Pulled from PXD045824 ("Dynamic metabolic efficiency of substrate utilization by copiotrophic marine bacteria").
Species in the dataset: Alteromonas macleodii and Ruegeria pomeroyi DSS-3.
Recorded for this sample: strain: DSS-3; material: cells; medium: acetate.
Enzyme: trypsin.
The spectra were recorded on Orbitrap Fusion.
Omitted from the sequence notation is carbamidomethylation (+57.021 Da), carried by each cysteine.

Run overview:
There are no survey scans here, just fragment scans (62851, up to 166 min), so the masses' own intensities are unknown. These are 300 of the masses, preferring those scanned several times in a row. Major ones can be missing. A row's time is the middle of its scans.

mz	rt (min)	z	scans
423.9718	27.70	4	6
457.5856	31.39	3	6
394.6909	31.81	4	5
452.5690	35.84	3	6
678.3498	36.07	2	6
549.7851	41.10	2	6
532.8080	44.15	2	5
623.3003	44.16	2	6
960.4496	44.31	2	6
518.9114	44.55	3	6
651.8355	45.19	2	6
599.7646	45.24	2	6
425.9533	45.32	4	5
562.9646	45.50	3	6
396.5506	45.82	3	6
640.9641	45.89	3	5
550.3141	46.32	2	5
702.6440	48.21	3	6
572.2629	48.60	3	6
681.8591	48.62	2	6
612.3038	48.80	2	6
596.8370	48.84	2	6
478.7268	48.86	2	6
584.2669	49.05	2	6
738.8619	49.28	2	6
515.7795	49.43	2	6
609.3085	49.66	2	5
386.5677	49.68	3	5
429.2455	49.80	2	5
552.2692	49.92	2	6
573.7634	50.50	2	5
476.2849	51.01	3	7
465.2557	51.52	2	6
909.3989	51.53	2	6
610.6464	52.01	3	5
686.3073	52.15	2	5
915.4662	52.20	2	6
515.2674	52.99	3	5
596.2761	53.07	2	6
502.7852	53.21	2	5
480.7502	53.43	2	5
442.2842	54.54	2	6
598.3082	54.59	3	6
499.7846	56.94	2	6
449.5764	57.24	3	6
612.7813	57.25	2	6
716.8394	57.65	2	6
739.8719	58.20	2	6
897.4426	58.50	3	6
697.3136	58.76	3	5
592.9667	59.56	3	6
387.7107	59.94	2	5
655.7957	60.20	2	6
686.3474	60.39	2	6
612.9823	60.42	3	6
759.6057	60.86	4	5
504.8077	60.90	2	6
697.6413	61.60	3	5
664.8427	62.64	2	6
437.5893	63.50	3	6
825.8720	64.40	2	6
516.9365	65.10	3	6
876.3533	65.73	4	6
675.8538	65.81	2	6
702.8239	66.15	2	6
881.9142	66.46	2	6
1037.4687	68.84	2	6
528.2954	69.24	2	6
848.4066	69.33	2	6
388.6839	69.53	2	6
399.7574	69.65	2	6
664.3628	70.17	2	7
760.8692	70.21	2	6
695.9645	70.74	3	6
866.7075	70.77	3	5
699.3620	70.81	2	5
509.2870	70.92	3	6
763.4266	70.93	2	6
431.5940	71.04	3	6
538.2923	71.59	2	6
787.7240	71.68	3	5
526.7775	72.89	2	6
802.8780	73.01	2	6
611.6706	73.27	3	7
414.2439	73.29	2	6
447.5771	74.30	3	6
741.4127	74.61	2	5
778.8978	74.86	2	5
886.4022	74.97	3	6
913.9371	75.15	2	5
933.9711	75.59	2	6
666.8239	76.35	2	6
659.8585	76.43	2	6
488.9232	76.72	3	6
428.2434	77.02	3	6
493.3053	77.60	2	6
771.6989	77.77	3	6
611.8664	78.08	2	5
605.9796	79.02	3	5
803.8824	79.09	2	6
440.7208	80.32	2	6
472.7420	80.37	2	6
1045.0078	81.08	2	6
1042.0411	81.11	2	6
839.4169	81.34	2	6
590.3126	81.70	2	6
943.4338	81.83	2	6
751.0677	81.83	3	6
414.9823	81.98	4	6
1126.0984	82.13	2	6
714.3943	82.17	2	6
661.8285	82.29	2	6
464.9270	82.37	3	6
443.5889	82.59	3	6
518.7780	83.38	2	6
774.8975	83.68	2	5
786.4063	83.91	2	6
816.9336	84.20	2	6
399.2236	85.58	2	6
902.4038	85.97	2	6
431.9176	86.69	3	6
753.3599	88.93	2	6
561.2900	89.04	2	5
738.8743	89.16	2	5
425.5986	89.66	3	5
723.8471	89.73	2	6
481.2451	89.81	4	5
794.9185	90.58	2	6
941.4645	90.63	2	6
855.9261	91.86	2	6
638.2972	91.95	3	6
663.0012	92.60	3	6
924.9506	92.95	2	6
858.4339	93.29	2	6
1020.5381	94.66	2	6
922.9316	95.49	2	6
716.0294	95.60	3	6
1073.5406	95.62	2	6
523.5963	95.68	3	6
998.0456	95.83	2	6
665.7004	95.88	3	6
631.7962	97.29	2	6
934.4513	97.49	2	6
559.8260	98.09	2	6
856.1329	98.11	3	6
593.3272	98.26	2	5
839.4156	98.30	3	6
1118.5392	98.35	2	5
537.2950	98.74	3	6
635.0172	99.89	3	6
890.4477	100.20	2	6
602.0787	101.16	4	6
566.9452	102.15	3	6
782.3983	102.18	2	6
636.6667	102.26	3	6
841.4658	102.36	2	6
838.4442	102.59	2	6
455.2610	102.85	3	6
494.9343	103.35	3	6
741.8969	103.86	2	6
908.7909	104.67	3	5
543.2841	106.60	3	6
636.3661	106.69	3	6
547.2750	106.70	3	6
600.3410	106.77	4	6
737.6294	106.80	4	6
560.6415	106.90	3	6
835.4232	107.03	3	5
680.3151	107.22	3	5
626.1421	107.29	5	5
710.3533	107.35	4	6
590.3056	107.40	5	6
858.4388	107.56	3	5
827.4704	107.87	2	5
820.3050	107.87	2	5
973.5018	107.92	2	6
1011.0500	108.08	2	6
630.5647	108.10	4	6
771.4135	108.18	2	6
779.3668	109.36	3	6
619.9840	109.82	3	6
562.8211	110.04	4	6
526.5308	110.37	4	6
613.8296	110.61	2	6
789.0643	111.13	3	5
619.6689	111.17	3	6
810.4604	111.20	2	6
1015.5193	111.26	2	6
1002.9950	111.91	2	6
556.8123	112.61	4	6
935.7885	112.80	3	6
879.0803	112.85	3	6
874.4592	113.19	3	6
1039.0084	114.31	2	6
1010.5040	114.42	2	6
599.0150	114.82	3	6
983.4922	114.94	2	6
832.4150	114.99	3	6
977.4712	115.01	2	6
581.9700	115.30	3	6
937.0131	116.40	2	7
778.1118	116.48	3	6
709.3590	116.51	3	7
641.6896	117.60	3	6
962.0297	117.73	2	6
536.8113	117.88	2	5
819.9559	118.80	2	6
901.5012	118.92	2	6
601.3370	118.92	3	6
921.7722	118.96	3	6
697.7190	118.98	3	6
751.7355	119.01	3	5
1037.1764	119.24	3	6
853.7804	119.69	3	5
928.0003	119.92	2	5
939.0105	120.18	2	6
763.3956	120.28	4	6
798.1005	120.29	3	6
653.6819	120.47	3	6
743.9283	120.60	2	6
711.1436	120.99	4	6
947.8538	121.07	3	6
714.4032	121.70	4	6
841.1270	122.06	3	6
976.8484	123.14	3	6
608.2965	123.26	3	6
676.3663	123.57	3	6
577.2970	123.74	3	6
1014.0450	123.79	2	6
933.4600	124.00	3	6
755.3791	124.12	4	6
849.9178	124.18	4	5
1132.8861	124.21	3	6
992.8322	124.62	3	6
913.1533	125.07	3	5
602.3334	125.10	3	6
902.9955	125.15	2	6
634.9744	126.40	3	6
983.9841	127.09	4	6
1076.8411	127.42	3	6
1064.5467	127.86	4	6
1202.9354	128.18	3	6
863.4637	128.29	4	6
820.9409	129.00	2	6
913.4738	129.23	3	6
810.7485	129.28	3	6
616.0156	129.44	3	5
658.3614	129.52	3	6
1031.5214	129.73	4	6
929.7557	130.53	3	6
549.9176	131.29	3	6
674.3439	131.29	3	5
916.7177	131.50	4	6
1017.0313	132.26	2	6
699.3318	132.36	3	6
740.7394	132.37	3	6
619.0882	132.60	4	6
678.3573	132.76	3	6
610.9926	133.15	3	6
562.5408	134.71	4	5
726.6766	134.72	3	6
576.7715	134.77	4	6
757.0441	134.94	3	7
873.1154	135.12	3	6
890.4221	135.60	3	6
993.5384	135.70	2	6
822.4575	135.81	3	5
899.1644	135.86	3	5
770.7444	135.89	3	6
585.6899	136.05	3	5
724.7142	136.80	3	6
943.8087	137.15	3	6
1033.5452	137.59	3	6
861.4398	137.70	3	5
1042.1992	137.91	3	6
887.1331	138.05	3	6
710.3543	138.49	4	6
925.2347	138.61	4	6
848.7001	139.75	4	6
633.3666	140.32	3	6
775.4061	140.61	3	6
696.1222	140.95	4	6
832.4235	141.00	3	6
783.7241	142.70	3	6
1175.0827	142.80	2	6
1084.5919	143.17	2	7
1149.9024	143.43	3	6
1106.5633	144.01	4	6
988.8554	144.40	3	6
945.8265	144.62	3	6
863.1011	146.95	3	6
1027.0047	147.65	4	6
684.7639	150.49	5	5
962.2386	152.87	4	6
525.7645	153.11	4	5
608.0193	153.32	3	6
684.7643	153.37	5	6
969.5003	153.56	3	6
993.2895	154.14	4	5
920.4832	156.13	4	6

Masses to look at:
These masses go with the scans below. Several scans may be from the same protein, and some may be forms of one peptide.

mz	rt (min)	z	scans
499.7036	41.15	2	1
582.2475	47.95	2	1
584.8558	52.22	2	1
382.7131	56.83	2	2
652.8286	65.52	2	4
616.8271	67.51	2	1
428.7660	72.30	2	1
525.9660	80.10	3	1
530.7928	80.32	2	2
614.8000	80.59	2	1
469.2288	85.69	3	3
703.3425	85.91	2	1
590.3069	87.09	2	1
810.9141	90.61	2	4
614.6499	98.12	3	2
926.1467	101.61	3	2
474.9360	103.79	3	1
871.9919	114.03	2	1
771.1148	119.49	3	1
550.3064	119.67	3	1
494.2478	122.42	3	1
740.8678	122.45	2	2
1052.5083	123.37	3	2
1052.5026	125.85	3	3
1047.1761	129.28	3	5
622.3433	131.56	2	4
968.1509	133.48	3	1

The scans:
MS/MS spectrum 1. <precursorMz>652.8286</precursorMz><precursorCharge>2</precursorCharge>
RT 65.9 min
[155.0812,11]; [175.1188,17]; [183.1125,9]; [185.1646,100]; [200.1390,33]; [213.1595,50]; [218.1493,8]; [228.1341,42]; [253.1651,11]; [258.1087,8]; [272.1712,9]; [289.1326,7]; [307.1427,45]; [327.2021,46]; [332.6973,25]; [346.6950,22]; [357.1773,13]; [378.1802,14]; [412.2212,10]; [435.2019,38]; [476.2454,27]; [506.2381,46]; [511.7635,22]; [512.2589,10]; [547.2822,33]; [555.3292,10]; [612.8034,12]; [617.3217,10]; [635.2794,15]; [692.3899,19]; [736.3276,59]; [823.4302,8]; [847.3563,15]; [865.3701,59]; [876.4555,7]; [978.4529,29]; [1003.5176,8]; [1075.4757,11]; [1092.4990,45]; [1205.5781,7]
Peak annotations: 185.1646 is a2, 200.1390 is internal-LN-CO, 213.1595 is b2, 228.1341 is internal-LN, 258.1087 is internal-EAG, 289.1326 is y2-H2O, 307.1427 is y2, 327.2021 is b3, 357.1773 is internal-NLE, 378.1802 is y3, 435.2019 is y4, 506.2381 is y5, 635.2794 is y6, 736.3276 is y7, 847.3563 is y8-H2O, 865.3701 is y8, 978.4529 is y9, 1075.4757 is y10-NH3, 1092.4990 is y10, 1205.5781 is y11
Match: VLNLETEAGACK, probability 99%
Source protein: Glutathione-dependent peroxiredoxin (SPO3736, Q5LM28)

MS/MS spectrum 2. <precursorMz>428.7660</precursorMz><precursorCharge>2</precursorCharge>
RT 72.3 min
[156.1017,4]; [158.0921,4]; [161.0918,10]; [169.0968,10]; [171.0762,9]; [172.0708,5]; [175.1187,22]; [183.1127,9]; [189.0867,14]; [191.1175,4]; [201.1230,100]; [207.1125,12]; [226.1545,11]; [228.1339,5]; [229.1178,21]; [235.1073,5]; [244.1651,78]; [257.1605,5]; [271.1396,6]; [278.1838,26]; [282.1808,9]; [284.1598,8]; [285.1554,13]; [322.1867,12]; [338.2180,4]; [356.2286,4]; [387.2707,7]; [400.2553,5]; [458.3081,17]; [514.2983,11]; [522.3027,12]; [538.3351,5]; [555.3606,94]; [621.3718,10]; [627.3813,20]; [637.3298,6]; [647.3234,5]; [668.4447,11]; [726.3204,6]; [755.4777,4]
Peak annotations: 158.0921 is y1-NH3, 161.0918 is a2, 171.0762 is b2-H2O, 175.1187 is y1, 189.0867 is b2, 257.1605 is y2-NH3, 278.1838 is y5++, 282.1808 is internal-LPA, 284.1598 is b3-H2O, 387.2707 is y3, 458.3081 is y4, 538.3351 is y5-NH3, 555.3606 is y5, 668.4447 is y6, 755.4777 is y7
Match: TSLPALVR, probability 99%
Source protein: Uncharacterized protein (SPO0504a, V5V0I8)

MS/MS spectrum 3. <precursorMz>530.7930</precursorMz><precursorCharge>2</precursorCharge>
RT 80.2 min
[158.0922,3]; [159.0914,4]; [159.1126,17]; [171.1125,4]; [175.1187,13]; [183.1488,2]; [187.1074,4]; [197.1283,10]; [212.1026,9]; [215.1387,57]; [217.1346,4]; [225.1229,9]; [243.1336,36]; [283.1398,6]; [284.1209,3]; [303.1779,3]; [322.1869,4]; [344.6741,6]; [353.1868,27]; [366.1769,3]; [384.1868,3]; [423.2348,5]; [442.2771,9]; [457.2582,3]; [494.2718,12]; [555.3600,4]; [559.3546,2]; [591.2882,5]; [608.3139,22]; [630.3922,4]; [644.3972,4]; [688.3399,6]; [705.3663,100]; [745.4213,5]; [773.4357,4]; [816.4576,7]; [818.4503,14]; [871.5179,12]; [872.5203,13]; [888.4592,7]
Peak annotations: 158.0922 is y1-NH3, 175.1187 is y1, 217.1346 is a2, 457.2582 is y9++, 559.3546 is y5, 630.3922 is y6, 745.4213 is y7, 816.4576 is y8
Match: FPADAAILSR, probability 90%
Source protein: Ribosomal RNA small subunit methyltransferase A (rsmA, Q5LQN0)
Likely also present: ELLPNATFR/2 at m/z 530.79, with 243.1336 is b2, 322.1869 is y2, 423.2348 is y3, 494.2718 is y4, 608.3139 is y5, 705.3663 is y6, 818.4503 is y7

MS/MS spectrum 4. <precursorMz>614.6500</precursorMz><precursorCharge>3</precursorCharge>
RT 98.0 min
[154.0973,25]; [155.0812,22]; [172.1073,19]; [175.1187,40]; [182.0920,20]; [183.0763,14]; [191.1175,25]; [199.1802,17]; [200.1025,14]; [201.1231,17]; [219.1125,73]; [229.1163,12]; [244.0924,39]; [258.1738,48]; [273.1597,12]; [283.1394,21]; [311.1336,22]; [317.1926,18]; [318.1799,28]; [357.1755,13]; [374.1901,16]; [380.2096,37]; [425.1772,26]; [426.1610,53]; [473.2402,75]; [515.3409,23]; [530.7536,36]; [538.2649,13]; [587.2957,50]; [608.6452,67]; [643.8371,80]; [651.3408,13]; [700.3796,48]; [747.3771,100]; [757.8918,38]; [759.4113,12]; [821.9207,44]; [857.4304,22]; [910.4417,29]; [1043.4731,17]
Peak annotations: 172.1073 is a2, 175.1187 is y1, 182.0920 is b2-H2O, 183.0763 is b2-NH3, 200.1025 is b2, 201.1231 is internal-DI-CO, 229.1163 is internal-DI, 244.0924 is internal-GAD, 258.1738 is y4++, 311.1336 is b4-NH3, 357.1755 is internal-GADI, 380.2096 is y6++, 425.1772 is b5-H2O, 426.1610 is b5-NH3, 473.2402 is y8++, 515.3409 is y4, 530.7536 is y9++, 538.2649 is b6-H2O, 587.2957 is y10++, 608.6452 is prec-H2O+++, 643.8371 is y11++, 651.3408 is b7-H2O, 700.3796 is y12++, 757.8918 is y13++, 759.4113 is y6, 821.9207 is y15++, 1043.4731 is y9-NH3
Match: QAGADILIDADEDLRAR, probability 99%
Source protein: Oxidoreductase, zinc-binding dehydrogenase family (SPO2960, Q5LP88)

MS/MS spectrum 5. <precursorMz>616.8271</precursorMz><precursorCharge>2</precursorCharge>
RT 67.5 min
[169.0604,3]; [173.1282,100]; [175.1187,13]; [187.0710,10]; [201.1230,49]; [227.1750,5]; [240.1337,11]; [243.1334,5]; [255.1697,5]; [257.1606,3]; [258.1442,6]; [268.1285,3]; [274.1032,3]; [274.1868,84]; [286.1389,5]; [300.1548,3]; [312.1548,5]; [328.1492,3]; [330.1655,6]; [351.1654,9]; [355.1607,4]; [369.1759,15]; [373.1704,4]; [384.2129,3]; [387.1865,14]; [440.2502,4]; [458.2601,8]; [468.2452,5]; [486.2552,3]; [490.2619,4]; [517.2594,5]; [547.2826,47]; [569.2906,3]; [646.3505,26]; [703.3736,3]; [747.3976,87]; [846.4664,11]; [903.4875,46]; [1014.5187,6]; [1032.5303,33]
Peak annotations: 169.0604 is internal-EG-H2O, 173.1282 is a2, 175.1187 is y1, 187.0710 is internal-EG, 201.1230 is b2, 240.1337 is internal-GVT-H2O, 243.1334 is internal-LE, 257.1606 is y2-NH3, 258.1442 is internal-GVT, 268.1285 is internal-EGV-H2O, 274.1032 is internal-GTD, 274.1868 is y2, 286.1389 is internal-EGV, 300.1548 is internal-LEG, 312.1548 is b3-H2O, 330.1655 is b3, 369.1759 is b4-H2O, 373.1704 is internal-VGTD, 387.1865 is b4, 458.2601 is a5, 468.2452 is b5-H2O, 486.2552 is b5, 490.2619 is y4, 547.2826 is y5, 569.2906 is b6-H2O, 646.3505 is y6, 747.3976 is y7, 846.4664 is y8, 903.4875 is y9, 1014.5187 is y10-H2O, 1032.5303 is y10
Match: SLEGVTVGTDVR, probability 99%
Source protein: Mce/MlaD domain-containing protein (SPO1007, Q5LUP6)

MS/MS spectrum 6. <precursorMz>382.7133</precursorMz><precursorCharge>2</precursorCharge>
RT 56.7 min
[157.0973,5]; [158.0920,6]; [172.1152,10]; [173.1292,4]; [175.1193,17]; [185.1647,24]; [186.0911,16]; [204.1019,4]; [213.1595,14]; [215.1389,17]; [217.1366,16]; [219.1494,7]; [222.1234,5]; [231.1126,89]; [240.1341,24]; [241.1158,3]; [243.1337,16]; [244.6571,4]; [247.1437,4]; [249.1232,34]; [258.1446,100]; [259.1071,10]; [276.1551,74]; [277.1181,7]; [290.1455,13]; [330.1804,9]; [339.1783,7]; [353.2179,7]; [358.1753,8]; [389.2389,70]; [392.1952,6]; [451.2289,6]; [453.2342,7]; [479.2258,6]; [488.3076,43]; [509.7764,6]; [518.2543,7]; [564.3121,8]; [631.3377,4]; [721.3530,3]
Peak annotations: no ion series assigned
Match: no reliable match

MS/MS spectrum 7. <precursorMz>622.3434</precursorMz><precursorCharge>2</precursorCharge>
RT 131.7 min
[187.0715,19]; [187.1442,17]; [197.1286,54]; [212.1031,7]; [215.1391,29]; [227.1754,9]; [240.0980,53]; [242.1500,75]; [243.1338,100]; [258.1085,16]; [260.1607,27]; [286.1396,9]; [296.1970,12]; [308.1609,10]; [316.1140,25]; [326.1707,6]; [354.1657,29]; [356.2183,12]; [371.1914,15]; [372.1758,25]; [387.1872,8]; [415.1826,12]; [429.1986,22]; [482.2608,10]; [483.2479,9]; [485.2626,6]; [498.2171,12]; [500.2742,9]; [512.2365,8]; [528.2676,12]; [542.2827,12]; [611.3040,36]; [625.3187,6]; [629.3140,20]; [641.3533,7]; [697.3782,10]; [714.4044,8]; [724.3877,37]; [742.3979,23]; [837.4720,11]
Peak annotations: 187.0715 is internal-GE, 187.1442 is a2, 197.1286 is b2-H2O, 215.1391 is b2, 227.1754 is internal-LL, 240.0980 is internal-EQ-H2O, 242.1500 is y2-H2O, 243.1338 is y2-NH3, 258.1085 is internal-EQ, 260.1607 is y2, 286.1396 is internal-VGE, 296.1970 is b3-H2O, 316.1140 is internal-GEE, 356.2183 is internal-ELL, 371.1914 is y3-H2O, 372.1758 is y3-NH3, 387.1872 is internal-TVGE, 415.1826 is internal-VGEE, 429.1986 is internal-GEEL, 482.2608 is b5-H2O, 485.2626 is y4-NH3, 500.2742 is b5, 611.3040 is b6-H2O, 629.3140 is b6, 714.4044 is a7, 724.3877 is b7-H2O, 742.3979 is b7, 837.4720 is b8-H2O
Match: LTVGEELLEQI, probability 99%
Source protein: Glutathione-dependent peroxiredoxin (SPO3736, Q5LM28)

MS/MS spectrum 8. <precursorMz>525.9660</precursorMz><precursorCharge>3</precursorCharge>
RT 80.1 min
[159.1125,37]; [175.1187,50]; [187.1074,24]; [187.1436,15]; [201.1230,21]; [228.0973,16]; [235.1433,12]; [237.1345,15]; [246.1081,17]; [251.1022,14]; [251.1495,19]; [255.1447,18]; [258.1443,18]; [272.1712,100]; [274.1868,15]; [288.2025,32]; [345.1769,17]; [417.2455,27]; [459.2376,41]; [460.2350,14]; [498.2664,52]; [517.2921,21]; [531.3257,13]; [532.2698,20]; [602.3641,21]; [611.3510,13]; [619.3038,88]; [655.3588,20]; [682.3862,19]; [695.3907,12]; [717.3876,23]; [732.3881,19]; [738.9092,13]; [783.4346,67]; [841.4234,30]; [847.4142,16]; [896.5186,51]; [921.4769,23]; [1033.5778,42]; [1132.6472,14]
Peak annotations: 159.1125 is a2, 175.1187 is y1, 187.1074 is b2, 228.0973 is internal-SSA-H2O, 237.1345 is internal-VH, 246.1081 is internal-SSA, 251.1495 is internal-HL, 255.1447 is y2-NH3, 258.1443 is internal-SAV, 272.1712 is y2, 345.1769 is b4, 498.2664 is y4, 517.2921 is y9++, 611.3510 is y5, 682.3862 is y6, 695.3907 is y13++, 738.9092 is y14++, 783.4346 is y7, 896.5186 is y8, 1033.5778 is y9, 1132.6472 is y10
Match: VSSAVVHLTALPEPR, probability 99%
Source protein: Ribosomal RNA small subunit methyltransferase A (rsmA, Q5LQN0)
Likely also present: KVCAPVADISDELR/3 at m/z 524.94, with 288.2025 is y2, 417.2455 is y3, 459.2376 is b4, 532.2698 is y4, 619.3038 is y5, 655.3588 is b6, 732.3881 is y6, 841.4234 is b8, 847.4142 is y7

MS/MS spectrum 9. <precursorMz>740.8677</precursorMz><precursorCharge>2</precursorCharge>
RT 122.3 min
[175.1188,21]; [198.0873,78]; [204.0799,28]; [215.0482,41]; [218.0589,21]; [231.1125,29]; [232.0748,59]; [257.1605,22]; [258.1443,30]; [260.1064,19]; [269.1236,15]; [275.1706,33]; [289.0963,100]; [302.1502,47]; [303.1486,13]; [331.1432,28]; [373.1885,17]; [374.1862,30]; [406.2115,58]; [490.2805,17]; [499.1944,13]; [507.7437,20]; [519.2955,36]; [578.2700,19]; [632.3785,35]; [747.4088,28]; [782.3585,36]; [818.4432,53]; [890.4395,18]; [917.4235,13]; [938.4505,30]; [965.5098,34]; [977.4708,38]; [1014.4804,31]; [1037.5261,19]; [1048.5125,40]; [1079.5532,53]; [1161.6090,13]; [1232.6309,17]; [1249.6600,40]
Peak annotations: 204.0799 is a2, 218.0589 is internal-CG, 232.0748 is b2, 257.1605 is y2-H2O, 258.1443 is y2-NH3, 260.1064 is internal-MQ, 275.1706 is y2, 289.0963 is b3, 331.1432 is internal-CGL, 373.1885 is internal-LMQ, 406.2115 is y3, 499.1944 is b5-NH3, 519.2955 is y4, 632.3785 is y5, 747.4088 is y6, 818.4432 is y7, 965.5098 is y8, 1079.5532 is y9, 1232.6309 is y11-NH3, 1249.6600 is y11
Match: ACGLNFADLLMQK, probability 99%
Source protein: Oxidoreductase, zinc-binding dehydrogenase family (SPO2960, Q5LP88)
Likely also present: FTALASGEVDMLAR/2 at m/z 740.87, with 175.1188 is y1, 490.2805 is y4, 890.4395 is y8, 977.4708 is y9, 1048.5125 is y10

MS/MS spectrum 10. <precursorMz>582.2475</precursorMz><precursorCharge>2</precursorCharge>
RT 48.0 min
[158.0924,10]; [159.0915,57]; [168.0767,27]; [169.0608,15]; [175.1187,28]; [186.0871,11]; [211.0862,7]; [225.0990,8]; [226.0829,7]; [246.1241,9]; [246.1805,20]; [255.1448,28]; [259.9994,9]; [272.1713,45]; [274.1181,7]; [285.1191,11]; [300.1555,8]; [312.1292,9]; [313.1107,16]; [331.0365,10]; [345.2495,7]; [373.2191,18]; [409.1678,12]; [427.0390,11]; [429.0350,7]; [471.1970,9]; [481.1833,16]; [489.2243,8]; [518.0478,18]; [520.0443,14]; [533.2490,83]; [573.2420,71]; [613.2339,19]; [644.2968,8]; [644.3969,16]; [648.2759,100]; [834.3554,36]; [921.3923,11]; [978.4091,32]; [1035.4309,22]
Peak annotations: 158.0924 is a2, 159.0915 is W immonium, 168.0767 is b2-H2O, 169.0608 is b2-NH3, 175.1187 is y1, 186.0871 is b2, 225.0990 is b3-H2O, 226.0829 is b3-NH3, 246.1241 is internal-SW-CO, 255.1448 is y2-NH3, 272.1713 is y2, 274.1181 is internal-SW, 312.1292 is b4-H2O, 313.1107 is b4-NH3, 373.2191 is y3, 409.1678 is y6-NH3++, 533.2490 is y4, 573.2420 is prec-H2O++, 613.2339 is b6-H2O, 648.2759 is y5, 834.3554 is y6, 921.3923 is y7, 978.4091 is y8, 1035.4309 is y9
Match: QGGSWDCTPR, probability 99%
Source protein: Uncharacterized protein (SPO0504a, V5V0I8)

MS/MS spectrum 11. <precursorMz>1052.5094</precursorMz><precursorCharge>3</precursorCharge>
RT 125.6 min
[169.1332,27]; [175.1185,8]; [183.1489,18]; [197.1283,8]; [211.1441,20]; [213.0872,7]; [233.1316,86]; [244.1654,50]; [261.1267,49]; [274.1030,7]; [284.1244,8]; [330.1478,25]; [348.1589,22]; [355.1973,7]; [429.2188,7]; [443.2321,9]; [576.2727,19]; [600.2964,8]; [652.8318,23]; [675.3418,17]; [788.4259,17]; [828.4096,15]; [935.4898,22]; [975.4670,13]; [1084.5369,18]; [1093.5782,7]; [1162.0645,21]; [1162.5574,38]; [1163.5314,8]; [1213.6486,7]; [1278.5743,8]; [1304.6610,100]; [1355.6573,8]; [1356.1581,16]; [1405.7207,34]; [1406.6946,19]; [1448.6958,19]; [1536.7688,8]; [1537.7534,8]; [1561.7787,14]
Peak annotations: 197.1283 is b2-CH4SO, 233.1316 is a2, 244.1654 is y2, 261.1267 is b2, 274.1030 is internal-GDT, 284.1244 is internal-PDA, 330.1478 is b3-H2O, 348.1589 is b3, 355.1973 is y3-H2O, 429.2188 is b4-H2O, 1162.0645 is y21++, 1162.5574 is y21++ M+1, 1561.7787 is y14
Match: M[Oxidation]ISVGDTLPDATFMVFSDKGPETVDLEPK, probability 60%
Source protein: Glutathione-dependent peroxiredoxin (SPO3736, Q5LM28), if the peptide is right
Likely also present: DIKEQDVFMGDMPLMTPNGTFIVNGTER/3 at m/z 1052.50, with 175.1185 is y1, 576.2727 is y5, 675.3418 is y6, 788.4259 is y7, 828.4096 is b7, 935.4898 is y8, 1278.5743 is b11, 1304.6610 is y12

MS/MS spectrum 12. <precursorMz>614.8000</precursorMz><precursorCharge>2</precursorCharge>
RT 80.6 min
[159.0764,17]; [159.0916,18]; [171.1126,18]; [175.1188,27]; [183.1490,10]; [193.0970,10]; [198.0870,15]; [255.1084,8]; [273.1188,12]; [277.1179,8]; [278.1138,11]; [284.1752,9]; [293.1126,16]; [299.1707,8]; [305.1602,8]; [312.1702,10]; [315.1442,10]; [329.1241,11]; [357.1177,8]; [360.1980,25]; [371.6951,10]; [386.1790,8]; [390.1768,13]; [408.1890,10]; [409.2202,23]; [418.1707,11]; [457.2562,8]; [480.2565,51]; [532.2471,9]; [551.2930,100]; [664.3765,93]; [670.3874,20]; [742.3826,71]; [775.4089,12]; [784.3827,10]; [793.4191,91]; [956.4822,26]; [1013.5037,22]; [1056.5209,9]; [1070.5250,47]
Peak annotations: 159.0764 is b2, 175.1188 is y1, 198.0870 is b3-H2O, 255.1084 is b4-H2O, 273.1188 is b4, 278.1138 is internal-GGY, 293.1126 is internal-YE, 305.1602 is y2-NH3, 409.2202 is y3, 418.1707 is b5-H2O, 480.2565 is y4, 551.2930 is y5, 664.3765 is y6, 775.4089 is y7-H2O, 793.4191 is y7, 956.4822 is y8, 1013.5037 is y9, 1070.5250 is y10
Match: GTGGYELAASFR, probability 99%
Source protein: Mce/MlaD domain-containing protein (SPO1007, Q5LUP6)
Likely also present: AVAGWPLGDGQR/2 at m/z 613.82, with 171.1126 is b2, 299.1707 is b4, 360.1980 is y3, 532.2471 is y5, 742.3826 is y7, 1056.5209 is y10

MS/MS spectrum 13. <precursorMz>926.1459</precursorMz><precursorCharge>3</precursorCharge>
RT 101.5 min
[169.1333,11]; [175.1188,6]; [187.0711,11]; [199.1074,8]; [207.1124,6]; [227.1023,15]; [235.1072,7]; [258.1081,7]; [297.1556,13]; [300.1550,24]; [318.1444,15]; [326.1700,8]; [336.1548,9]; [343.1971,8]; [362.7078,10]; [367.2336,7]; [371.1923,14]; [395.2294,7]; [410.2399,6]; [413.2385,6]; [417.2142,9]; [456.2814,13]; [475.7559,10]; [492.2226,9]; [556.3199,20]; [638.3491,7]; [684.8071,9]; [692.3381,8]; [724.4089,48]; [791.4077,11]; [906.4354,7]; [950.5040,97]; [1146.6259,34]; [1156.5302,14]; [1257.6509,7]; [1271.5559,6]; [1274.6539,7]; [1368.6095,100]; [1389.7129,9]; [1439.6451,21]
Peak annotations: 175.1188 is y1, 199.1074 is internal-PE-CO, 207.1124 is a2, 227.1023 is internal-PE, 235.1072 is b2, 297.1556 is internal-PAQ, 318.1444 is b3-H2O, 326.1700 is internal-VPE, 336.1548 is b3, 362.7078 is y7++, 410.2399 is internal-PAQL, 417.2142 is b4-H2O, 475.7559 is y9++, 556.3199 is y5, 638.3491 is internal-PAQLID, 724.4089 is y7, 950.5040 is y9, 1146.6259 is y11, 1257.6509 is y12-NH3, 1389.7129 is y13
Match: SFTVQSAGSPAQLIDQPVPEPAPGQVR, probability 90%
Source protein: Oxidoreductase, zinc-binding dehydrogenase family (SPO2960, Q5LP88)

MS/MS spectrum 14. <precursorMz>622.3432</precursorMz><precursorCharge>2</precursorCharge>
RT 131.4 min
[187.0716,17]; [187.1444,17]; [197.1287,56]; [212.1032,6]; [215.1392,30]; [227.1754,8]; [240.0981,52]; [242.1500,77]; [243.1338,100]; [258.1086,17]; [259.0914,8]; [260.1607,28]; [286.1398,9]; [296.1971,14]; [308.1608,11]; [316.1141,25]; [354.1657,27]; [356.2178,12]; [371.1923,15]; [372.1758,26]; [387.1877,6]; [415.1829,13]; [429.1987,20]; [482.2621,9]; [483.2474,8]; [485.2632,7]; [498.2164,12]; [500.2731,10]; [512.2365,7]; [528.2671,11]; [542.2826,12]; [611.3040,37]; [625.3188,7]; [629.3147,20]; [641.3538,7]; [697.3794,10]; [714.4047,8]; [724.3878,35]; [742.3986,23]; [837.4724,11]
Same precursor as scan 7 and at about the same time. The peaks in common include that scan's b2, b5, b6, b7 and y2.
Peak annotations: 187.0716 is internal-GE, 187.1444 is a2, 197.1287 is b2-H2O, 215.1392 is b2, 227.1754 is internal-LL, 240.0981 is internal-EQ-H2O, 242.1500 is y2-H2O, 243.1338 is y2-NH3, 258.1086 is internal-EQ, 259.0914 is internal-EE, 260.1607 is y2, 286.1398 is internal-VGE, 296.1971 is b3-H2O, 316.1141 is internal-GEE, 356.2178 is internal-ELL, 371.1923 is y3-H2O, 372.1758 is y3-NH3, 387.1877 is internal-TVGE, 415.1829 is internal-VGEE, 429.1987 is internal-GEEL, 482.2621 is b5-H2O, 485.2632 is y4-NH3, 500.2731 is b5, 611.3040 is b6-H2O, 629.3147 is b6, 714.4047 is a7, 724.3878 is b7-H2O, 742.3986 is b7, 837.4724 is b8-H2O
Match: LTVGEELLEQI, probability 99%
Source protein: Glutathione-dependent peroxiredoxin (SPO3736, Q5LM28)

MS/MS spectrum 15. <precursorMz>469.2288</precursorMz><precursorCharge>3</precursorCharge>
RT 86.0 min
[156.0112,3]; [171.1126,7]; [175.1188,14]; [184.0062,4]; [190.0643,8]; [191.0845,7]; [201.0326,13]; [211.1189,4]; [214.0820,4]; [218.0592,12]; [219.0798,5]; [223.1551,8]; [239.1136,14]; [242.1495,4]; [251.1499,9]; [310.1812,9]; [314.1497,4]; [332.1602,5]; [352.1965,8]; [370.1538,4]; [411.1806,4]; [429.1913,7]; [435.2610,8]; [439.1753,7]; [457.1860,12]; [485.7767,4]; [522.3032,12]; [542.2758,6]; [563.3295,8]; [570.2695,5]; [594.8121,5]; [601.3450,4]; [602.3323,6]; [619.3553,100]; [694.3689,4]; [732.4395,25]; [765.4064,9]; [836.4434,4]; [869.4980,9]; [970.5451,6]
Peak annotations: 175.1188 is y1, 190.0643 is a2, 191.0845 is internal-SM-CO, 211.1189 is internal-TH-CO, 218.0592 is b2, 219.0798 is internal-SM, 223.1551 is internal-HL-CO, 239.1136 is internal-TH, 251.1499 is internal-HL, 310.1812 is y5++, 314.1497 is internal-PSF-H2O, 332.1602 is internal-PSF, 352.1965 is internal-THL, 370.1538 is internal-MTH, 457.1860 is internal-SMTH, 485.7767 is y8++, 522.3032 is y4, 594.8121 is y10++, 601.3450 is y5-H2O, 602.3323 is y5-NH3, 619.3553 is y5, 732.4395 is y6, 869.4980 is y7, 970.5451 is y8
Match: GCSMTHLPSFIR, probability 99%
Source protein: Glutathione-dependent peroxiredoxin (SPO3736, Q5LM28)

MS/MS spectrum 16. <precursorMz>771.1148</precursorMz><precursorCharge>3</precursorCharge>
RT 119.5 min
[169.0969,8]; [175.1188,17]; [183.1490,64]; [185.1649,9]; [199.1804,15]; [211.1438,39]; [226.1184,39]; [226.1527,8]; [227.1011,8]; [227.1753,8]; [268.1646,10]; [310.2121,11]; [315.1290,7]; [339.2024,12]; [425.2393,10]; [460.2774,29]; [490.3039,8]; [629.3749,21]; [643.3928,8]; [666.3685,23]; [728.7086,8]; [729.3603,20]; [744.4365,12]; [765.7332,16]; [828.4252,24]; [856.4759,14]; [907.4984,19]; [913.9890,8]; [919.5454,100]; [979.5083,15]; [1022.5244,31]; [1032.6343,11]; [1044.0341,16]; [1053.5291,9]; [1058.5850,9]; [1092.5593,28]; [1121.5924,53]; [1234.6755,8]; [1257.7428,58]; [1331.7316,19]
Peak annotations: 175.1188 is y1, 199.1804 is a2, 227.1753 is b2, 268.1646 is internal-PIG, 315.1290 is internal-AGGE, 339.2024 is internal-PQI, 460.2774 is y8++, 629.3749 is y11++, 919.5454 is y8, 1032.6343 is y9, 1257.7428 is y11
Match: LLPIGFAGGEVPQIPANHLLVR, probability 60%
Source protein: Oxidoreductase, zinc-binding dehydrogenase family (SPO2960, Q5LP88), if the peptide is right

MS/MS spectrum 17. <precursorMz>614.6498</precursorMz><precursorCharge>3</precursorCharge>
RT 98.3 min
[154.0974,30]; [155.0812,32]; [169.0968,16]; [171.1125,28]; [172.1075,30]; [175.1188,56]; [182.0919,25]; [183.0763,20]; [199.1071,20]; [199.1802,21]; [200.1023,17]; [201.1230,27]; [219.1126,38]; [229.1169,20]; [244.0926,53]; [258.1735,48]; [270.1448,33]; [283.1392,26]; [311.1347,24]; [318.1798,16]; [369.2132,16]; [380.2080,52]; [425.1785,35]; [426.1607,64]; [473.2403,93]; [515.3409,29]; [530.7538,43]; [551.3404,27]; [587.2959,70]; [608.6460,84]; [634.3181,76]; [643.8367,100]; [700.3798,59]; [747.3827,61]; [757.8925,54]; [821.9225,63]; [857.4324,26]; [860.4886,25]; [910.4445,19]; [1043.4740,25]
The same precursor as scan 4 and at about the same time. Recurring here: scan 4's y6++, y8++, y9++, y10++, y11++, y12++, y13++ and y15++.
Peak annotations: 172.1075 is a2, 175.1188 is y1, 182.0919 is b2-H2O, 183.0763 is b2-NH3, 200.1023 is b2, 201.1230 is internal-DI-CO, 229.1169 is internal-DI, 244.0926 is internal-GAD, 258.1735 is y4++, 311.1347 is b4-NH3, 380.2080 is y6++, 425.1785 is b5-H2O, 426.1607 is b5-NH3, 473.2403 is y8++, 515.3409 is y4, 530.7538 is y9++, 587.2959 is y10++, 608.6460 is prec-H2O+++, 643.8367 is y11++, 700.3798 is y12++, 757.8925 is y13++, 821.9225 is y15++, 857.4324 is y16++, 1043.4740 is y9-NH3
Match: QAGADILIDADEDLRAR, probability 99%
Source protein: Oxidoreductase, zinc-binding dehydrogenase family (SPO2960, Q5LP88)

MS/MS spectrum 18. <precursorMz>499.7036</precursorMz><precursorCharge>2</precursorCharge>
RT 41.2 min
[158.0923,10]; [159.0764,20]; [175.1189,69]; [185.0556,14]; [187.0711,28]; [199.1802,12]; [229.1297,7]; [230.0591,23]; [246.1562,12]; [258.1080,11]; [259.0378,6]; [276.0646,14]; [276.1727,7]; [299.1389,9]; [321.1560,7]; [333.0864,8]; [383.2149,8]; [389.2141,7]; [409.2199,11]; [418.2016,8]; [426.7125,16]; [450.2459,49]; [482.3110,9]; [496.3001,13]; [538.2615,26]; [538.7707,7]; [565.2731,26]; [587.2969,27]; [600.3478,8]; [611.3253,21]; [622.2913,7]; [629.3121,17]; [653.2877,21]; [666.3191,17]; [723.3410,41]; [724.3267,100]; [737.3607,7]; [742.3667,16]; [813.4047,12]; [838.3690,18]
Peak annotations: 158.0923 is y1-NH3, 175.1189 is y1, 229.1297 is y2-NH3, 246.1562 is y2, 276.0646 is b2, 333.0864 is b3, 450.2459 is y4, 565.2731 is y5, 666.3191 is y6, 723.3410 is y7, 838.3690 is y8
Match: CDGTDGFAR, probability 99%
Source protein: Uncharacterized protein (SPO0504a, V5V0I8)

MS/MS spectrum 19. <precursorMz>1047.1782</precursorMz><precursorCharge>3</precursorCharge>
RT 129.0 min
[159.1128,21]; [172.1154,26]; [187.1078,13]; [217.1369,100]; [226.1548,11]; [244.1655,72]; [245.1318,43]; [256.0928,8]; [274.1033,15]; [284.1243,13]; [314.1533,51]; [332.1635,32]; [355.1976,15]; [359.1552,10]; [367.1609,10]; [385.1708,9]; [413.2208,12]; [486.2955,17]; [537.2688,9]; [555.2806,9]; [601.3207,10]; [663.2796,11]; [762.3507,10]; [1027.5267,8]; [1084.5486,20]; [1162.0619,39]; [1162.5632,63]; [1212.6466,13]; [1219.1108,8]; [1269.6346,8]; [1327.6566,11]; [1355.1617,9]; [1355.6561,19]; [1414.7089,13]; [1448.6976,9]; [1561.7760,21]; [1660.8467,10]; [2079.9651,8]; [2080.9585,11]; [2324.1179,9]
Peak annotations: 187.1078 is y3++, 217.1369 is a2, 226.1548 is y2-H2O, 244.1655 is y2, 245.1318 is b2, 256.0928 is internal-GDT-H2O, 274.1033 is internal-GDT, 284.1243 is internal-PDA, 314.1533 is b3-H2O, 332.1635 is b3, 355.1976 is y3-H2O, 359.1552 is internal-SVGD, 385.1708 is internal-PDAT, 413.2208 is b4-H2O, 486.2955 is y4, 601.3207 is y5, 663.2796 is internal-PDATFM, 1027.5267 is y9, 1084.5486 is y10, 1162.0619 is y21++, 1162.5632 is y21++ M+1, 1212.6466 is y11, 1355.1617 is y25++, 1355.6561 is y25++ M+1, 1414.7089 is y13, 1448.6976 is b27++, 1561.7760 is y14, 1660.8467 is y15
Match: MISVGDTLPDATFMVFSDKGPETVDLEPK, probability 99%
Source protein: Glutathione-dependent peroxiredoxin (SPO3736, Q5LM28)

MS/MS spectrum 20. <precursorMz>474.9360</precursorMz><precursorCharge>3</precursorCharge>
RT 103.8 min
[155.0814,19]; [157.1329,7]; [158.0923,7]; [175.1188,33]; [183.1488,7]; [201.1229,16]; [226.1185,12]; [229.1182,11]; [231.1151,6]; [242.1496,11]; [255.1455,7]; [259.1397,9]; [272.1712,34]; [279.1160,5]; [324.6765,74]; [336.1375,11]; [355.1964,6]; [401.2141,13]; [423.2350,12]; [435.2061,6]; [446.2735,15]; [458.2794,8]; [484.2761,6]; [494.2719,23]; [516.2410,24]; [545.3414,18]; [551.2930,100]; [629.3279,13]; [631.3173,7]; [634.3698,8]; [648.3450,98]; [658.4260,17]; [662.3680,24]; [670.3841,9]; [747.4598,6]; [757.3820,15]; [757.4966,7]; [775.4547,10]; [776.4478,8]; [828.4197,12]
Peak annotations: 155.0814 is internal-PG, 158.0923 is y1-NH3, 175.1188 is y1, 226.1185 is internal-PGA, 231.1151 is internal-VM, 259.1397 is y2-NH3, 279.1160 is internal-MF, 324.6765 is y6++, 336.1375 is internal-MFG, 401.2141 is y8-NH3++, 423.2350 is y3, 435.2061 is internal-VMFG, 458.2794 is b4, 494.2719 is y4, 551.2930 is y5, 631.3173 is y6-NH3, 634.3698 is a6, 648.3450 is y6, 662.3680 is b6, 747.4598 is a7, 775.4547 is b7
Match: KVVMFGLPGAFTR, probability 99%
Source protein: Glutathione-dependent peroxiredoxin (SPO3736, Q5LM28)
Likely also present: AAVELLAGALDEPR/3 at m/z 475.60, with 242.1496 is b3, 272.1712 is y2, 484.2761 is b5, 516.2410 is y4, 629.3279 is y5, 757.3820 is y7, 828.4197 is y8

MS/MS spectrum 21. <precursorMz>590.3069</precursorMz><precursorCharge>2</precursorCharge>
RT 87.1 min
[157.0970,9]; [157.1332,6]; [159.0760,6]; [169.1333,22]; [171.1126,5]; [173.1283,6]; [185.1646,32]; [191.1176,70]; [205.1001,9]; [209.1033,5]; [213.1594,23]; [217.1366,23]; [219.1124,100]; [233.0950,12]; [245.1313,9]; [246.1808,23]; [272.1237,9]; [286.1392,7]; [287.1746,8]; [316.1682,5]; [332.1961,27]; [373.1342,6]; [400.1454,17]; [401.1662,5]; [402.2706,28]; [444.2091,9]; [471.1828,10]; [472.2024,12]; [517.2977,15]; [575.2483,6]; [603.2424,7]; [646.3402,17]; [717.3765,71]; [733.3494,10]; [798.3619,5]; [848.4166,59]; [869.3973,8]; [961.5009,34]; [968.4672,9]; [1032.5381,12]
Peak annotations: 157.0970 is internal-GV, 191.1176 is a2, 217.1366 is internal-LM-CO, 219.1124 is b2, 245.1313 is internal-LM, 246.1808 is y2, 272.1237 is internal-DGV, 316.1682 is internal-ALM, 332.1961 is b3, 373.1342 is internal-AEDG, 401.1662 is internal-EDGV, 402.2706 is y4, 517.2977 is y5, 646.3402 is y6, 717.3765 is y7, 848.4166 is y8, 961.5009 is y9, 1032.5381 is y10
Match: FALMAEDGVVK, probability 99%
Source protein: Glutathione-dependent peroxiredoxin (SPO3736, Q5LM28)

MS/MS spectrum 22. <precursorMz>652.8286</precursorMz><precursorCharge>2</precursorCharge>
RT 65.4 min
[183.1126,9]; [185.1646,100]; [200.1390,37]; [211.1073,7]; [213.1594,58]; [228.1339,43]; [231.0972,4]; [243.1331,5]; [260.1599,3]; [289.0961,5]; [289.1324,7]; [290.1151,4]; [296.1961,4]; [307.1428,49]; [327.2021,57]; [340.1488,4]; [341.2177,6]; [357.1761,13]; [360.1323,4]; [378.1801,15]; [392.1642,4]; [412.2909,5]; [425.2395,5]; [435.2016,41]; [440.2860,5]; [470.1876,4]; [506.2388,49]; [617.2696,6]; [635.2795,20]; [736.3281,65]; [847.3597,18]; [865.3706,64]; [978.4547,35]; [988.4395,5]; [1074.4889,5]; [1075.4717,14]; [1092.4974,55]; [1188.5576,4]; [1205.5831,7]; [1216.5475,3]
The same precursor as scan 1. Recurring here: scan 1's y4, y5, y6, y7, y8, y9, y10 and y11.
Peak annotations: 185.1646 is a2, 200.1390 is internal-LN-CO, 213.1594 is b2, 228.1339 is internal-LN, 231.0972 is internal-ET, 243.1331 is internal-LE, 289.0961 is internal-GAC, 289.1324 is y2-H2O, 290.1151 is y2-NH3, 307.1428 is y2, 327.2021 is b3, 341.2177 is internal-LNL, 357.1761 is internal-NLE, 360.1323 is internal-AGAC, 378.1801 is y3, 412.2909 is a4, 435.2016 is y4, 440.2860 is b4, 506.2388 is y5, 617.2696 is y6-H2O, 635.2795 is y6, 736.3281 is y7, 847.3597 is y8-H2O, 865.3706 is y8, 978.4547 is y9, 1074.4889 is y10-H2O, 1075.4717 is y10-NH3, 1092.4974 is y10, 1188.5576 is y11-NH3, 1205.5831 is y11
Match: VLNLETEAGACK, probability 99%
Source protein: Glutathione-dependent peroxiredoxin (SPO3736, Q5LM28)

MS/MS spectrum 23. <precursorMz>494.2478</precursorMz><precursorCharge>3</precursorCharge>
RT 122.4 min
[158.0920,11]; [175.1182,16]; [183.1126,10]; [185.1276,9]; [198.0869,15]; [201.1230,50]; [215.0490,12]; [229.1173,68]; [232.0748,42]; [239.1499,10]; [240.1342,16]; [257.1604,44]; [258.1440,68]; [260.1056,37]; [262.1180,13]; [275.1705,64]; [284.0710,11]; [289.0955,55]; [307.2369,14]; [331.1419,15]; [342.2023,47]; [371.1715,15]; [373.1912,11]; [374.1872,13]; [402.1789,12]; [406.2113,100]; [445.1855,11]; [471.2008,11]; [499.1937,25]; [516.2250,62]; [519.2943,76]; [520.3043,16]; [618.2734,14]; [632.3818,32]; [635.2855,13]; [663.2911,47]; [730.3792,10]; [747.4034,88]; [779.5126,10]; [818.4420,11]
Same neutral mass as scan 9, in a different charge state and at about the same time. Recurring here: scan 9's b2, b3, y2, y3, y4, y5, y6 and y7.
Peak annotations: 201.1230 is internal-DL-CO, 229.1173 is internal-DL, 232.0748 is b2, 257.1604 is y2-H2O, 258.1440 is y2-NH3, 260.1056 is internal-MQ, 262.1180 is internal-NF, 275.1705 is y2, 289.0955 is b3, 331.1419 is internal-CGL, 342.2023 is internal-DLL, 373.1912 is internal-LMQ, 374.1872 is a4, 402.1789 is b4, 406.2113 is y3, 445.1855 is internal-CGLN, 499.1937 is b5-NH3, 516.2250 is b5, 519.2943 is y4, 632.3818 is y5, 663.2911 is b6, 730.3792 is y6-NH3, 747.4034 is y6, 818.4420 is y7
Match: ACGLNFADLLMQK, probability 99%
Source protein: Oxidoreductase, zinc-binding dehydrogenase family (SPO2960, Q5LP88)

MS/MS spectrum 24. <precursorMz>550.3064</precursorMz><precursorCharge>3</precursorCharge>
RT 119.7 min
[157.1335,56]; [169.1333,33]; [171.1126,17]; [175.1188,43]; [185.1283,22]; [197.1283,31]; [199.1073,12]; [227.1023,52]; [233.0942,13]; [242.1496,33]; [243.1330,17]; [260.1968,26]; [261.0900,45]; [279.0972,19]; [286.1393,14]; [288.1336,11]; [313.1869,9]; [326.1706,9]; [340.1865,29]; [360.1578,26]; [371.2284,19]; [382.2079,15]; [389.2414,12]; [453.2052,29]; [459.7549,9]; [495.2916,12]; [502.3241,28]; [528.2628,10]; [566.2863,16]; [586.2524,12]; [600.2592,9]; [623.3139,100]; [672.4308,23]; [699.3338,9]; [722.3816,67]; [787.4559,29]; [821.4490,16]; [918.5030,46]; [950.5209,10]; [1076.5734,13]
Peak annotations: 157.1335 is a2, 169.1333 is internal-PV-CO, 171.1126 is internal-IG, 175.1188 is y1, 185.1283 is b2, 197.1283 is internal-PV, 242.1496 is b3, 279.0972 is internal-YD, 453.2052 is y3, 459.7549 is y8++, 623.3139 is y5, 722.3816 is y6, 821.4490 is y7, 918.5030 is y8, 1076.5734 is y10
Match: AIGLAFSAPVVGLYDR, probability 99%
Source protein: Glutathione-dependent peroxiredoxin (SPO3736, Q5LM28)
Likely also present: MEVPEIYDGIIEIK/3 at m/z 550.29, with 260.1968 is y2, 261.0900 is b2, 360.1578 is b3, 389.2414 is y3, 502.3241 is y4, 586.2524 is b5, 672.4308 is y6, 699.3338 is b6, 787.4559 is y7, 950.5209 is y8

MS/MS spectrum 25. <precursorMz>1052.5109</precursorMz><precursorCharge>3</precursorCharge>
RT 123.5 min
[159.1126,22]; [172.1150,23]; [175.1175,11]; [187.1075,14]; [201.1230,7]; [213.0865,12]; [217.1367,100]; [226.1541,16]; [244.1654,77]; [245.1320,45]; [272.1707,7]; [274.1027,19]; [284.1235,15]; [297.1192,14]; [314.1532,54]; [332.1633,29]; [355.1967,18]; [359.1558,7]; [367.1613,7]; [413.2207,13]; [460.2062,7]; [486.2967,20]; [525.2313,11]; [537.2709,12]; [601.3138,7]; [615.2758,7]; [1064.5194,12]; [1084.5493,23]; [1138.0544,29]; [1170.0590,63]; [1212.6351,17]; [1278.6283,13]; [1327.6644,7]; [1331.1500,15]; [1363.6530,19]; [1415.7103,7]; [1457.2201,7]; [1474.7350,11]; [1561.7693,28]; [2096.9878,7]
Compared with scan 19, the neutral mass is about 16.00 Da heavier. Recurring here: that scan's b3, y2, y3++, y4, y5, y10, y11 and y14. Moved by the same mass, divided by the ion's charge: that scan's y21++ to 1170.0590.
Peak annotations: 187.1075 is y3++, 201.1230 is internal-IS, 213.0865 is internal-PD, 217.1367 is a2, 226.1541 is y2-H2O, 244.1654 is y2, 245.1320 is b2, 274.1027 is internal-GDT, 284.1235 is internal-PDA, 314.1532 is b3-H2O, 332.1633 is b3, 355.1967 is y3-H2O, 359.1558 is internal-SVGD, 413.2207 is b4-H2O, 486.2967 is y4, 601.3138 is y5, 1084.5493 is y10, 1138.0544 is y21-CH4SO++, 1170.0590 is y21++, 1212.6351 is y11, 1327.6644 is y12, 1561.7693 is y14
Match: MISVGDTLPDATFM[Oxidation]VFSDKGPETVDLEPK, probability 90%
Source protein: Glutathione-dependent peroxiredoxin (SPO3736, Q5LM28)

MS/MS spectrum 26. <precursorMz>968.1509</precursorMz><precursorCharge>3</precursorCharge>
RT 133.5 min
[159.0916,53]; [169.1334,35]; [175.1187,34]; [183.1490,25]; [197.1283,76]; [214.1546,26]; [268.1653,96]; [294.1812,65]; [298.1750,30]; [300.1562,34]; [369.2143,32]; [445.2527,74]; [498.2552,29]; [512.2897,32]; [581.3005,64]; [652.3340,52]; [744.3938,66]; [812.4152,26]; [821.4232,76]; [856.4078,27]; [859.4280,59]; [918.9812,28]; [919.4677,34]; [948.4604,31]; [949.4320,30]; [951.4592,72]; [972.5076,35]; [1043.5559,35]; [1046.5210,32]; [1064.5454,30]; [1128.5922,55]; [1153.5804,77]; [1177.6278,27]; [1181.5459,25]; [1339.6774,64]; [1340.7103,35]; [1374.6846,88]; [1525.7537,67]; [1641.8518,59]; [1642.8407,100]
Peak annotations: no ion series assigned
Match: unknown

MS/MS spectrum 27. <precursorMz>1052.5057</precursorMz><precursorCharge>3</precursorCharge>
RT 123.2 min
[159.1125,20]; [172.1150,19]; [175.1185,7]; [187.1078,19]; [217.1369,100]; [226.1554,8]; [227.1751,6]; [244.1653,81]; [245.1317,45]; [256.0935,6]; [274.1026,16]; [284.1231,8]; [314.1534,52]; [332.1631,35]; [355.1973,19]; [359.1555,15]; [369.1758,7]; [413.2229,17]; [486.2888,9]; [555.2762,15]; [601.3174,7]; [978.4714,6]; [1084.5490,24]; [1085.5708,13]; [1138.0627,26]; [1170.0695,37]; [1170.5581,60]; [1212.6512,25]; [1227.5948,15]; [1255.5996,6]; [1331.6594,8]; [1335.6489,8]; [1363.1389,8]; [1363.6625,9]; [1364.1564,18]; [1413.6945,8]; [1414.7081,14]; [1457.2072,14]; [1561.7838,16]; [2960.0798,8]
The same precursor as scan 25 and at about the same time. Shared peaks include scan 25's y2, y3++, y4, y5, y10, y11, y14 and y21++.
Peak annotations: 187.1078 is y3++, 217.1369 is a2, 226.1554 is y2-H2O, 244.1653 is y2, 245.1317 is b2, 256.0935 is internal-GDT-H2O, 274.1026 is internal-GDT, 284.1231 is internal-PDA, 314.1534 is b3-H2O, 332.1631 is b3, 355.1973 is y3-H2O, 359.1555 is internal-SVGD, 413.2229 is b4-H2O, 486.2888 is y4, 601.3174 is y5, 1084.5490 is y10, 1138.0627 is y21-CH4SO++, 1170.0695 is y21++, 1212.6512 is y11, 1363.1389 is y25++, 1414.7081 is y13, 1561.7838 is y14
Match: MISVGDTLPDATFM[Oxidation]VFSDKGPETVDLEPK, probability 90%
Source protein: Glutathione-dependent peroxiredoxin (SPO3736, Q5LM28)

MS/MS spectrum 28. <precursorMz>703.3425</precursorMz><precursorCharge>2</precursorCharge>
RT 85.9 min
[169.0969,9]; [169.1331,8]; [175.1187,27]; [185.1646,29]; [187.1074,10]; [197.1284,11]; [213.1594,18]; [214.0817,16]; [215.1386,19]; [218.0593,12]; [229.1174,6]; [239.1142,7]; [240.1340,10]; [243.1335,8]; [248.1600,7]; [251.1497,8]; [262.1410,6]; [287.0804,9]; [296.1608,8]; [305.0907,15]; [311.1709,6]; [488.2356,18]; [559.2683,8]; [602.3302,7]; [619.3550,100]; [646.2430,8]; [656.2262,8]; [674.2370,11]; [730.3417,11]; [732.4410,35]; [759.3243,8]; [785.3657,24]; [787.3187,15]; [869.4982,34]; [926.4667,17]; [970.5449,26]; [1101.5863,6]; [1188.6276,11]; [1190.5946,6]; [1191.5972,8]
The same neutral mass as scan 15, at another charge and at about the same time. Shared peaks include that scan's b2, y1, y5, y6, y7 and y8.
Peak annotations: 175.1187 is y1, 218.0593 is b2, 239.1142 is internal-TH, 251.1497 is internal-HL, 287.0804 is b3-H2O, 305.0907 is b3, 602.3302 is y5-NH3, 619.3550 is y5, 646.2430 is a6, 656.2262 is b6-H2O, 674.2370 is b6, 732.4410 is y6, 759.3243 is a7, 787.3187 is b7, 869.4982 is y7, 970.5449 is y8, 1101.5863 is y9, 1188.6276 is y10
Match: GCSMTHLPSFIR, probability 90%
Source protein: Glutathione-dependent peroxiredoxin (SPO3736, Q5LM28)

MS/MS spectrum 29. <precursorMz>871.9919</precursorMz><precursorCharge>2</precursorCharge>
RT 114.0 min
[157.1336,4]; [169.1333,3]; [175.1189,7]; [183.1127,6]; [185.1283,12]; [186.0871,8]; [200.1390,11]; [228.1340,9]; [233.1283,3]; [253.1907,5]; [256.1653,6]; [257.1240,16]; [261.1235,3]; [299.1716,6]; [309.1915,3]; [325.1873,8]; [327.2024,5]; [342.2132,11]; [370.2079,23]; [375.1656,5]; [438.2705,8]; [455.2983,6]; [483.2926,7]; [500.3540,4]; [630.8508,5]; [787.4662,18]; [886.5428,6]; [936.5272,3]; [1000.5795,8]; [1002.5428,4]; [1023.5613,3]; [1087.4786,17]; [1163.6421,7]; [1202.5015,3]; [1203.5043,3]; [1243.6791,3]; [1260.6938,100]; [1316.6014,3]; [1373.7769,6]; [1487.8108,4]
Peak annotations: 157.1336 is a2, 175.1189 is y1, 185.1283 is b2, 186.0871 is internal-AN, 200.1390 is internal-NL-CO, 228.1340 is internal-NL, 233.1283 is internal-PY-CO, 256.1653 is b3, 257.1240 is internal-AAN, 261.1235 is internal-PY, 299.1716 is internal-ANL, 325.1873 is internal-NLP, 342.2132 is a4, 370.2079 is b4, 375.1656 is internal-PYN, 455.2983 is a5, 483.2926 is b5, 500.3540 is y4, 630.8508 is y11++, 787.4662 is y7, 886.5428 is y8, 1000.5795 is y9, 1163.6421 is y10, 1260.6938 is y11, 1373.7769 is y12, 1487.8108 is y13
Match: IAANLPYNVGTELLVR, probability 99%
Source protein: Ribosomal RNA small subunit methyltransferase A (rsmA, Q5LQN0)

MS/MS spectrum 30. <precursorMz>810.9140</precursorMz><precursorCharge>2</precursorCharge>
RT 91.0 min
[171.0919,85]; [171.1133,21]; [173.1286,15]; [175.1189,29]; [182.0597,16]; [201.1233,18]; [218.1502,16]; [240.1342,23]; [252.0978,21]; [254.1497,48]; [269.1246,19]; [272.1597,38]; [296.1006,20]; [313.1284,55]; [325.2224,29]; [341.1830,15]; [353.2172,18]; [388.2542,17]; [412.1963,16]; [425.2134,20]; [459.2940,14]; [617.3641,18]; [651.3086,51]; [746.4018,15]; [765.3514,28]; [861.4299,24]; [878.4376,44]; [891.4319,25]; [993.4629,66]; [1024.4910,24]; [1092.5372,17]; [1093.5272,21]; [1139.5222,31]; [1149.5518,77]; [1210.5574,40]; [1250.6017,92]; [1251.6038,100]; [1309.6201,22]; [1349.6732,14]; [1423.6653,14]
Peak annotations: 171.1133 is b2, 173.1286 is internal-TV-CO, 175.1189 is y1, 201.1233 is internal-TV, 254.1497 is b3-H2O, 272.1597 is b3, 353.2172 is b4-H2O, 425.2134 is y3, 651.3086 is y5, 765.3514 is y6, 878.4376 is y7, 993.4629 is y8, 1092.5372 is y9, 1149.5518 is y10, 1250.6017 is y11, 1251.6038 is y11 M+1, 1349.6732 is y12
Match: IGTVTGVDLNPESYR, probability 99%
Source protein: Mce/MlaD domain-containing protein (SPO1007, Q5LUP6)

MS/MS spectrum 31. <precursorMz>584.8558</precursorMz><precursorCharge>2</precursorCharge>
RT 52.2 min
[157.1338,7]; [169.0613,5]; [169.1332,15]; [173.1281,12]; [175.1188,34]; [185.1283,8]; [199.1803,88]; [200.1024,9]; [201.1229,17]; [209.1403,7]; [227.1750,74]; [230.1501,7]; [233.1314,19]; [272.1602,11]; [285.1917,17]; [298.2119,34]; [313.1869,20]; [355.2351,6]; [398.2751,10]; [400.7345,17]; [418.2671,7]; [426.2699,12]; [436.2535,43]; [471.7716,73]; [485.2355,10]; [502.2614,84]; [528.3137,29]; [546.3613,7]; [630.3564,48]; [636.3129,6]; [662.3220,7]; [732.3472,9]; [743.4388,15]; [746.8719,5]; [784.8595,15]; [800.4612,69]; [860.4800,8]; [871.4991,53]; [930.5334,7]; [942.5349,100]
Peak annotations: 157.1338 is internal-LA-CO, 175.1188 is y1, 185.1283 is internal-LA, 199.1803 is a2, 200.1024 is internal-AAG, 227.1750 is b2, 298.2119 is b3, 313.1869 is internal-LAAG, 398.2751 is a5, 400.7345 is y7++, 426.2699 is b5, 436.2535 is y8++, 471.7716 is y9++, 485.2355 is y4-NH3, 502.2614 is y4, 528.3137 is y10++, 630.3564 is y5, 743.4388 is y6, 800.4612 is y7, 871.4991 is y8, 942.5349 is y9
Match: LLAAGIKPTER, probability 99%
Source protein: Ribosomal RNA small subunit methyltransferase A (rsmA, Q5LQN0)

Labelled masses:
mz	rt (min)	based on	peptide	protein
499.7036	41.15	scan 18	CDGTDGFAR	Uncharacterized protein (V5V0I8)
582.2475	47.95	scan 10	QGGSWDCTPR	Uncharacterized protein (V5V0I8)
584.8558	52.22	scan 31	LLAAGIKPTER	rsmA
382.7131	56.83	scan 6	unknown	-
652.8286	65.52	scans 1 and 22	VLNLETEAGACK	Glutathione-dependent peroxiredoxin (Q5LM28)
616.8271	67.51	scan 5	SLEGVTVGTDVR	Mce/MlaD domain-containing protein (Q5LUP6)
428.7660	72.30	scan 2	TSLPALVR	Uncharacterized protein (V5V0I8)
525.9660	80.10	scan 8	VSSAVVHLTALPEPR	rsmA
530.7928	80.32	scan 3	FPADAAILSR	rsmA
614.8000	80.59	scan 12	GTGGYELAASFR	Mce/MlaD domain-containing protein (Q5LUP6)
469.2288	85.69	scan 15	GCSMTHLPSFIR	Glutathione-dependent peroxiredoxin (Q5LM28)
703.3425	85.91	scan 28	GCSMTHLPSFIR	Glutathione-dependent peroxiredoxin (Q5LM28)
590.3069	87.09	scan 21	FALMAEDGVVK	Glutathione-dependent peroxiredoxin (Q5LM28)
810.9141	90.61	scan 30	IGTVTGVDLNPESYR	Mce/MlaD domain-containing protein (Q5LUP6)
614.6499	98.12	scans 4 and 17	QAGADILIDADEDLRAR	Oxidoreductase, zinc-binding dehydrogenase family (Q5LP88)
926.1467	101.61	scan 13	SFTVQSAGSPAQLIDQPVPEPAPGQVR	Oxidoreductase, zinc-binding dehydrogenase family (Q5LP88)
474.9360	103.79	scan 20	KVVMFGLPGAFTR	Glutathione-dependent peroxiredoxin (Q5LM28)
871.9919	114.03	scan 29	IAANLPYNVGTELLVR	rsmA
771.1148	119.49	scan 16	LLPIGFAGGEVPQIPANHLLVR (uncertain)	Oxidoreductase, zinc-binding dehydrogenase family (Q5LP88), if the peptide is right
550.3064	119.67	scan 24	AIGLAFSAPVVGLYDR	Glutathione-dependent peroxiredoxin (Q5LM28)
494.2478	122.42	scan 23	ACGLNFADLLMQK	Oxidoreductase, zinc-binding dehydrogenase family (Q5LP88)
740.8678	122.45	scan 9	ACGLNFADLLMQK	Oxidoreductase, zinc-binding dehydrogenase family (Q5LP88)
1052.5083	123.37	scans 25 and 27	MISVGDTLPDATFM[Oxidation]VFSDKGPETVDLEPK	Glutathione-dependent peroxiredoxin (Q5LM28)
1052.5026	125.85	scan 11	M[Oxidation]ISVGDTLPDATFMVFSDKGPETVDLEPK (uncertain)	Glutathione-dependent peroxiredoxin (Q5LM28), if the peptide is right
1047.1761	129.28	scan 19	MISVGDTLPDATFMVFSDKGPETVDLEPK	Glutathione-dependent peroxiredoxin (Q5LM28)
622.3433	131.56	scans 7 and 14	LTVGEELLEQI	Glutathione-dependent peroxiredoxin (Q5LM28)
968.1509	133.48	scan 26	unknown	-

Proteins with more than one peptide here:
- Scans 1, 7, 14, 15, 19, 20, 21, 22, 24, 25, 27 and 28: 7 peptides of Glutathione-dependent peroxiredoxin (SPO3736, Q5LM28). These scans cover residues 1-29, 34-58, 109-124 and 128-161 of its 161 residues. Scan 11 may belong here too.
- Scans 2, 10 and 18: 3 peptides of Uncharacterized protein (SPO0504a, V5V0I8). These scans cover residues 55-62, 84-93 and 123-131 of its 144 residues.
- Scans 3, 8, 29 and 31: 4 peptides of Ribosomal RNA small subunit methyltransferase A (rsmA, Q5LQN0). These scans cover residues 119-134, 199-223 and 251-261 of its 279 residues.
- Scans 4, 9, 13, 17 and 23: 3 peptides of Oxidoreductase, zinc-binding dehydrogenase family (SPO2960, Q5LP88). These scans cover residues 3-29, 34-46 and 180-196 of its 318 residues. Scan 16 may belong here too.
- Scans 5, 12 and 30: 3 peptides of Mce/MlaD domain-containing protein (SPO1007, Q5LUP6). These scans cover residues 35-58 and 64-78 of its 151 residues.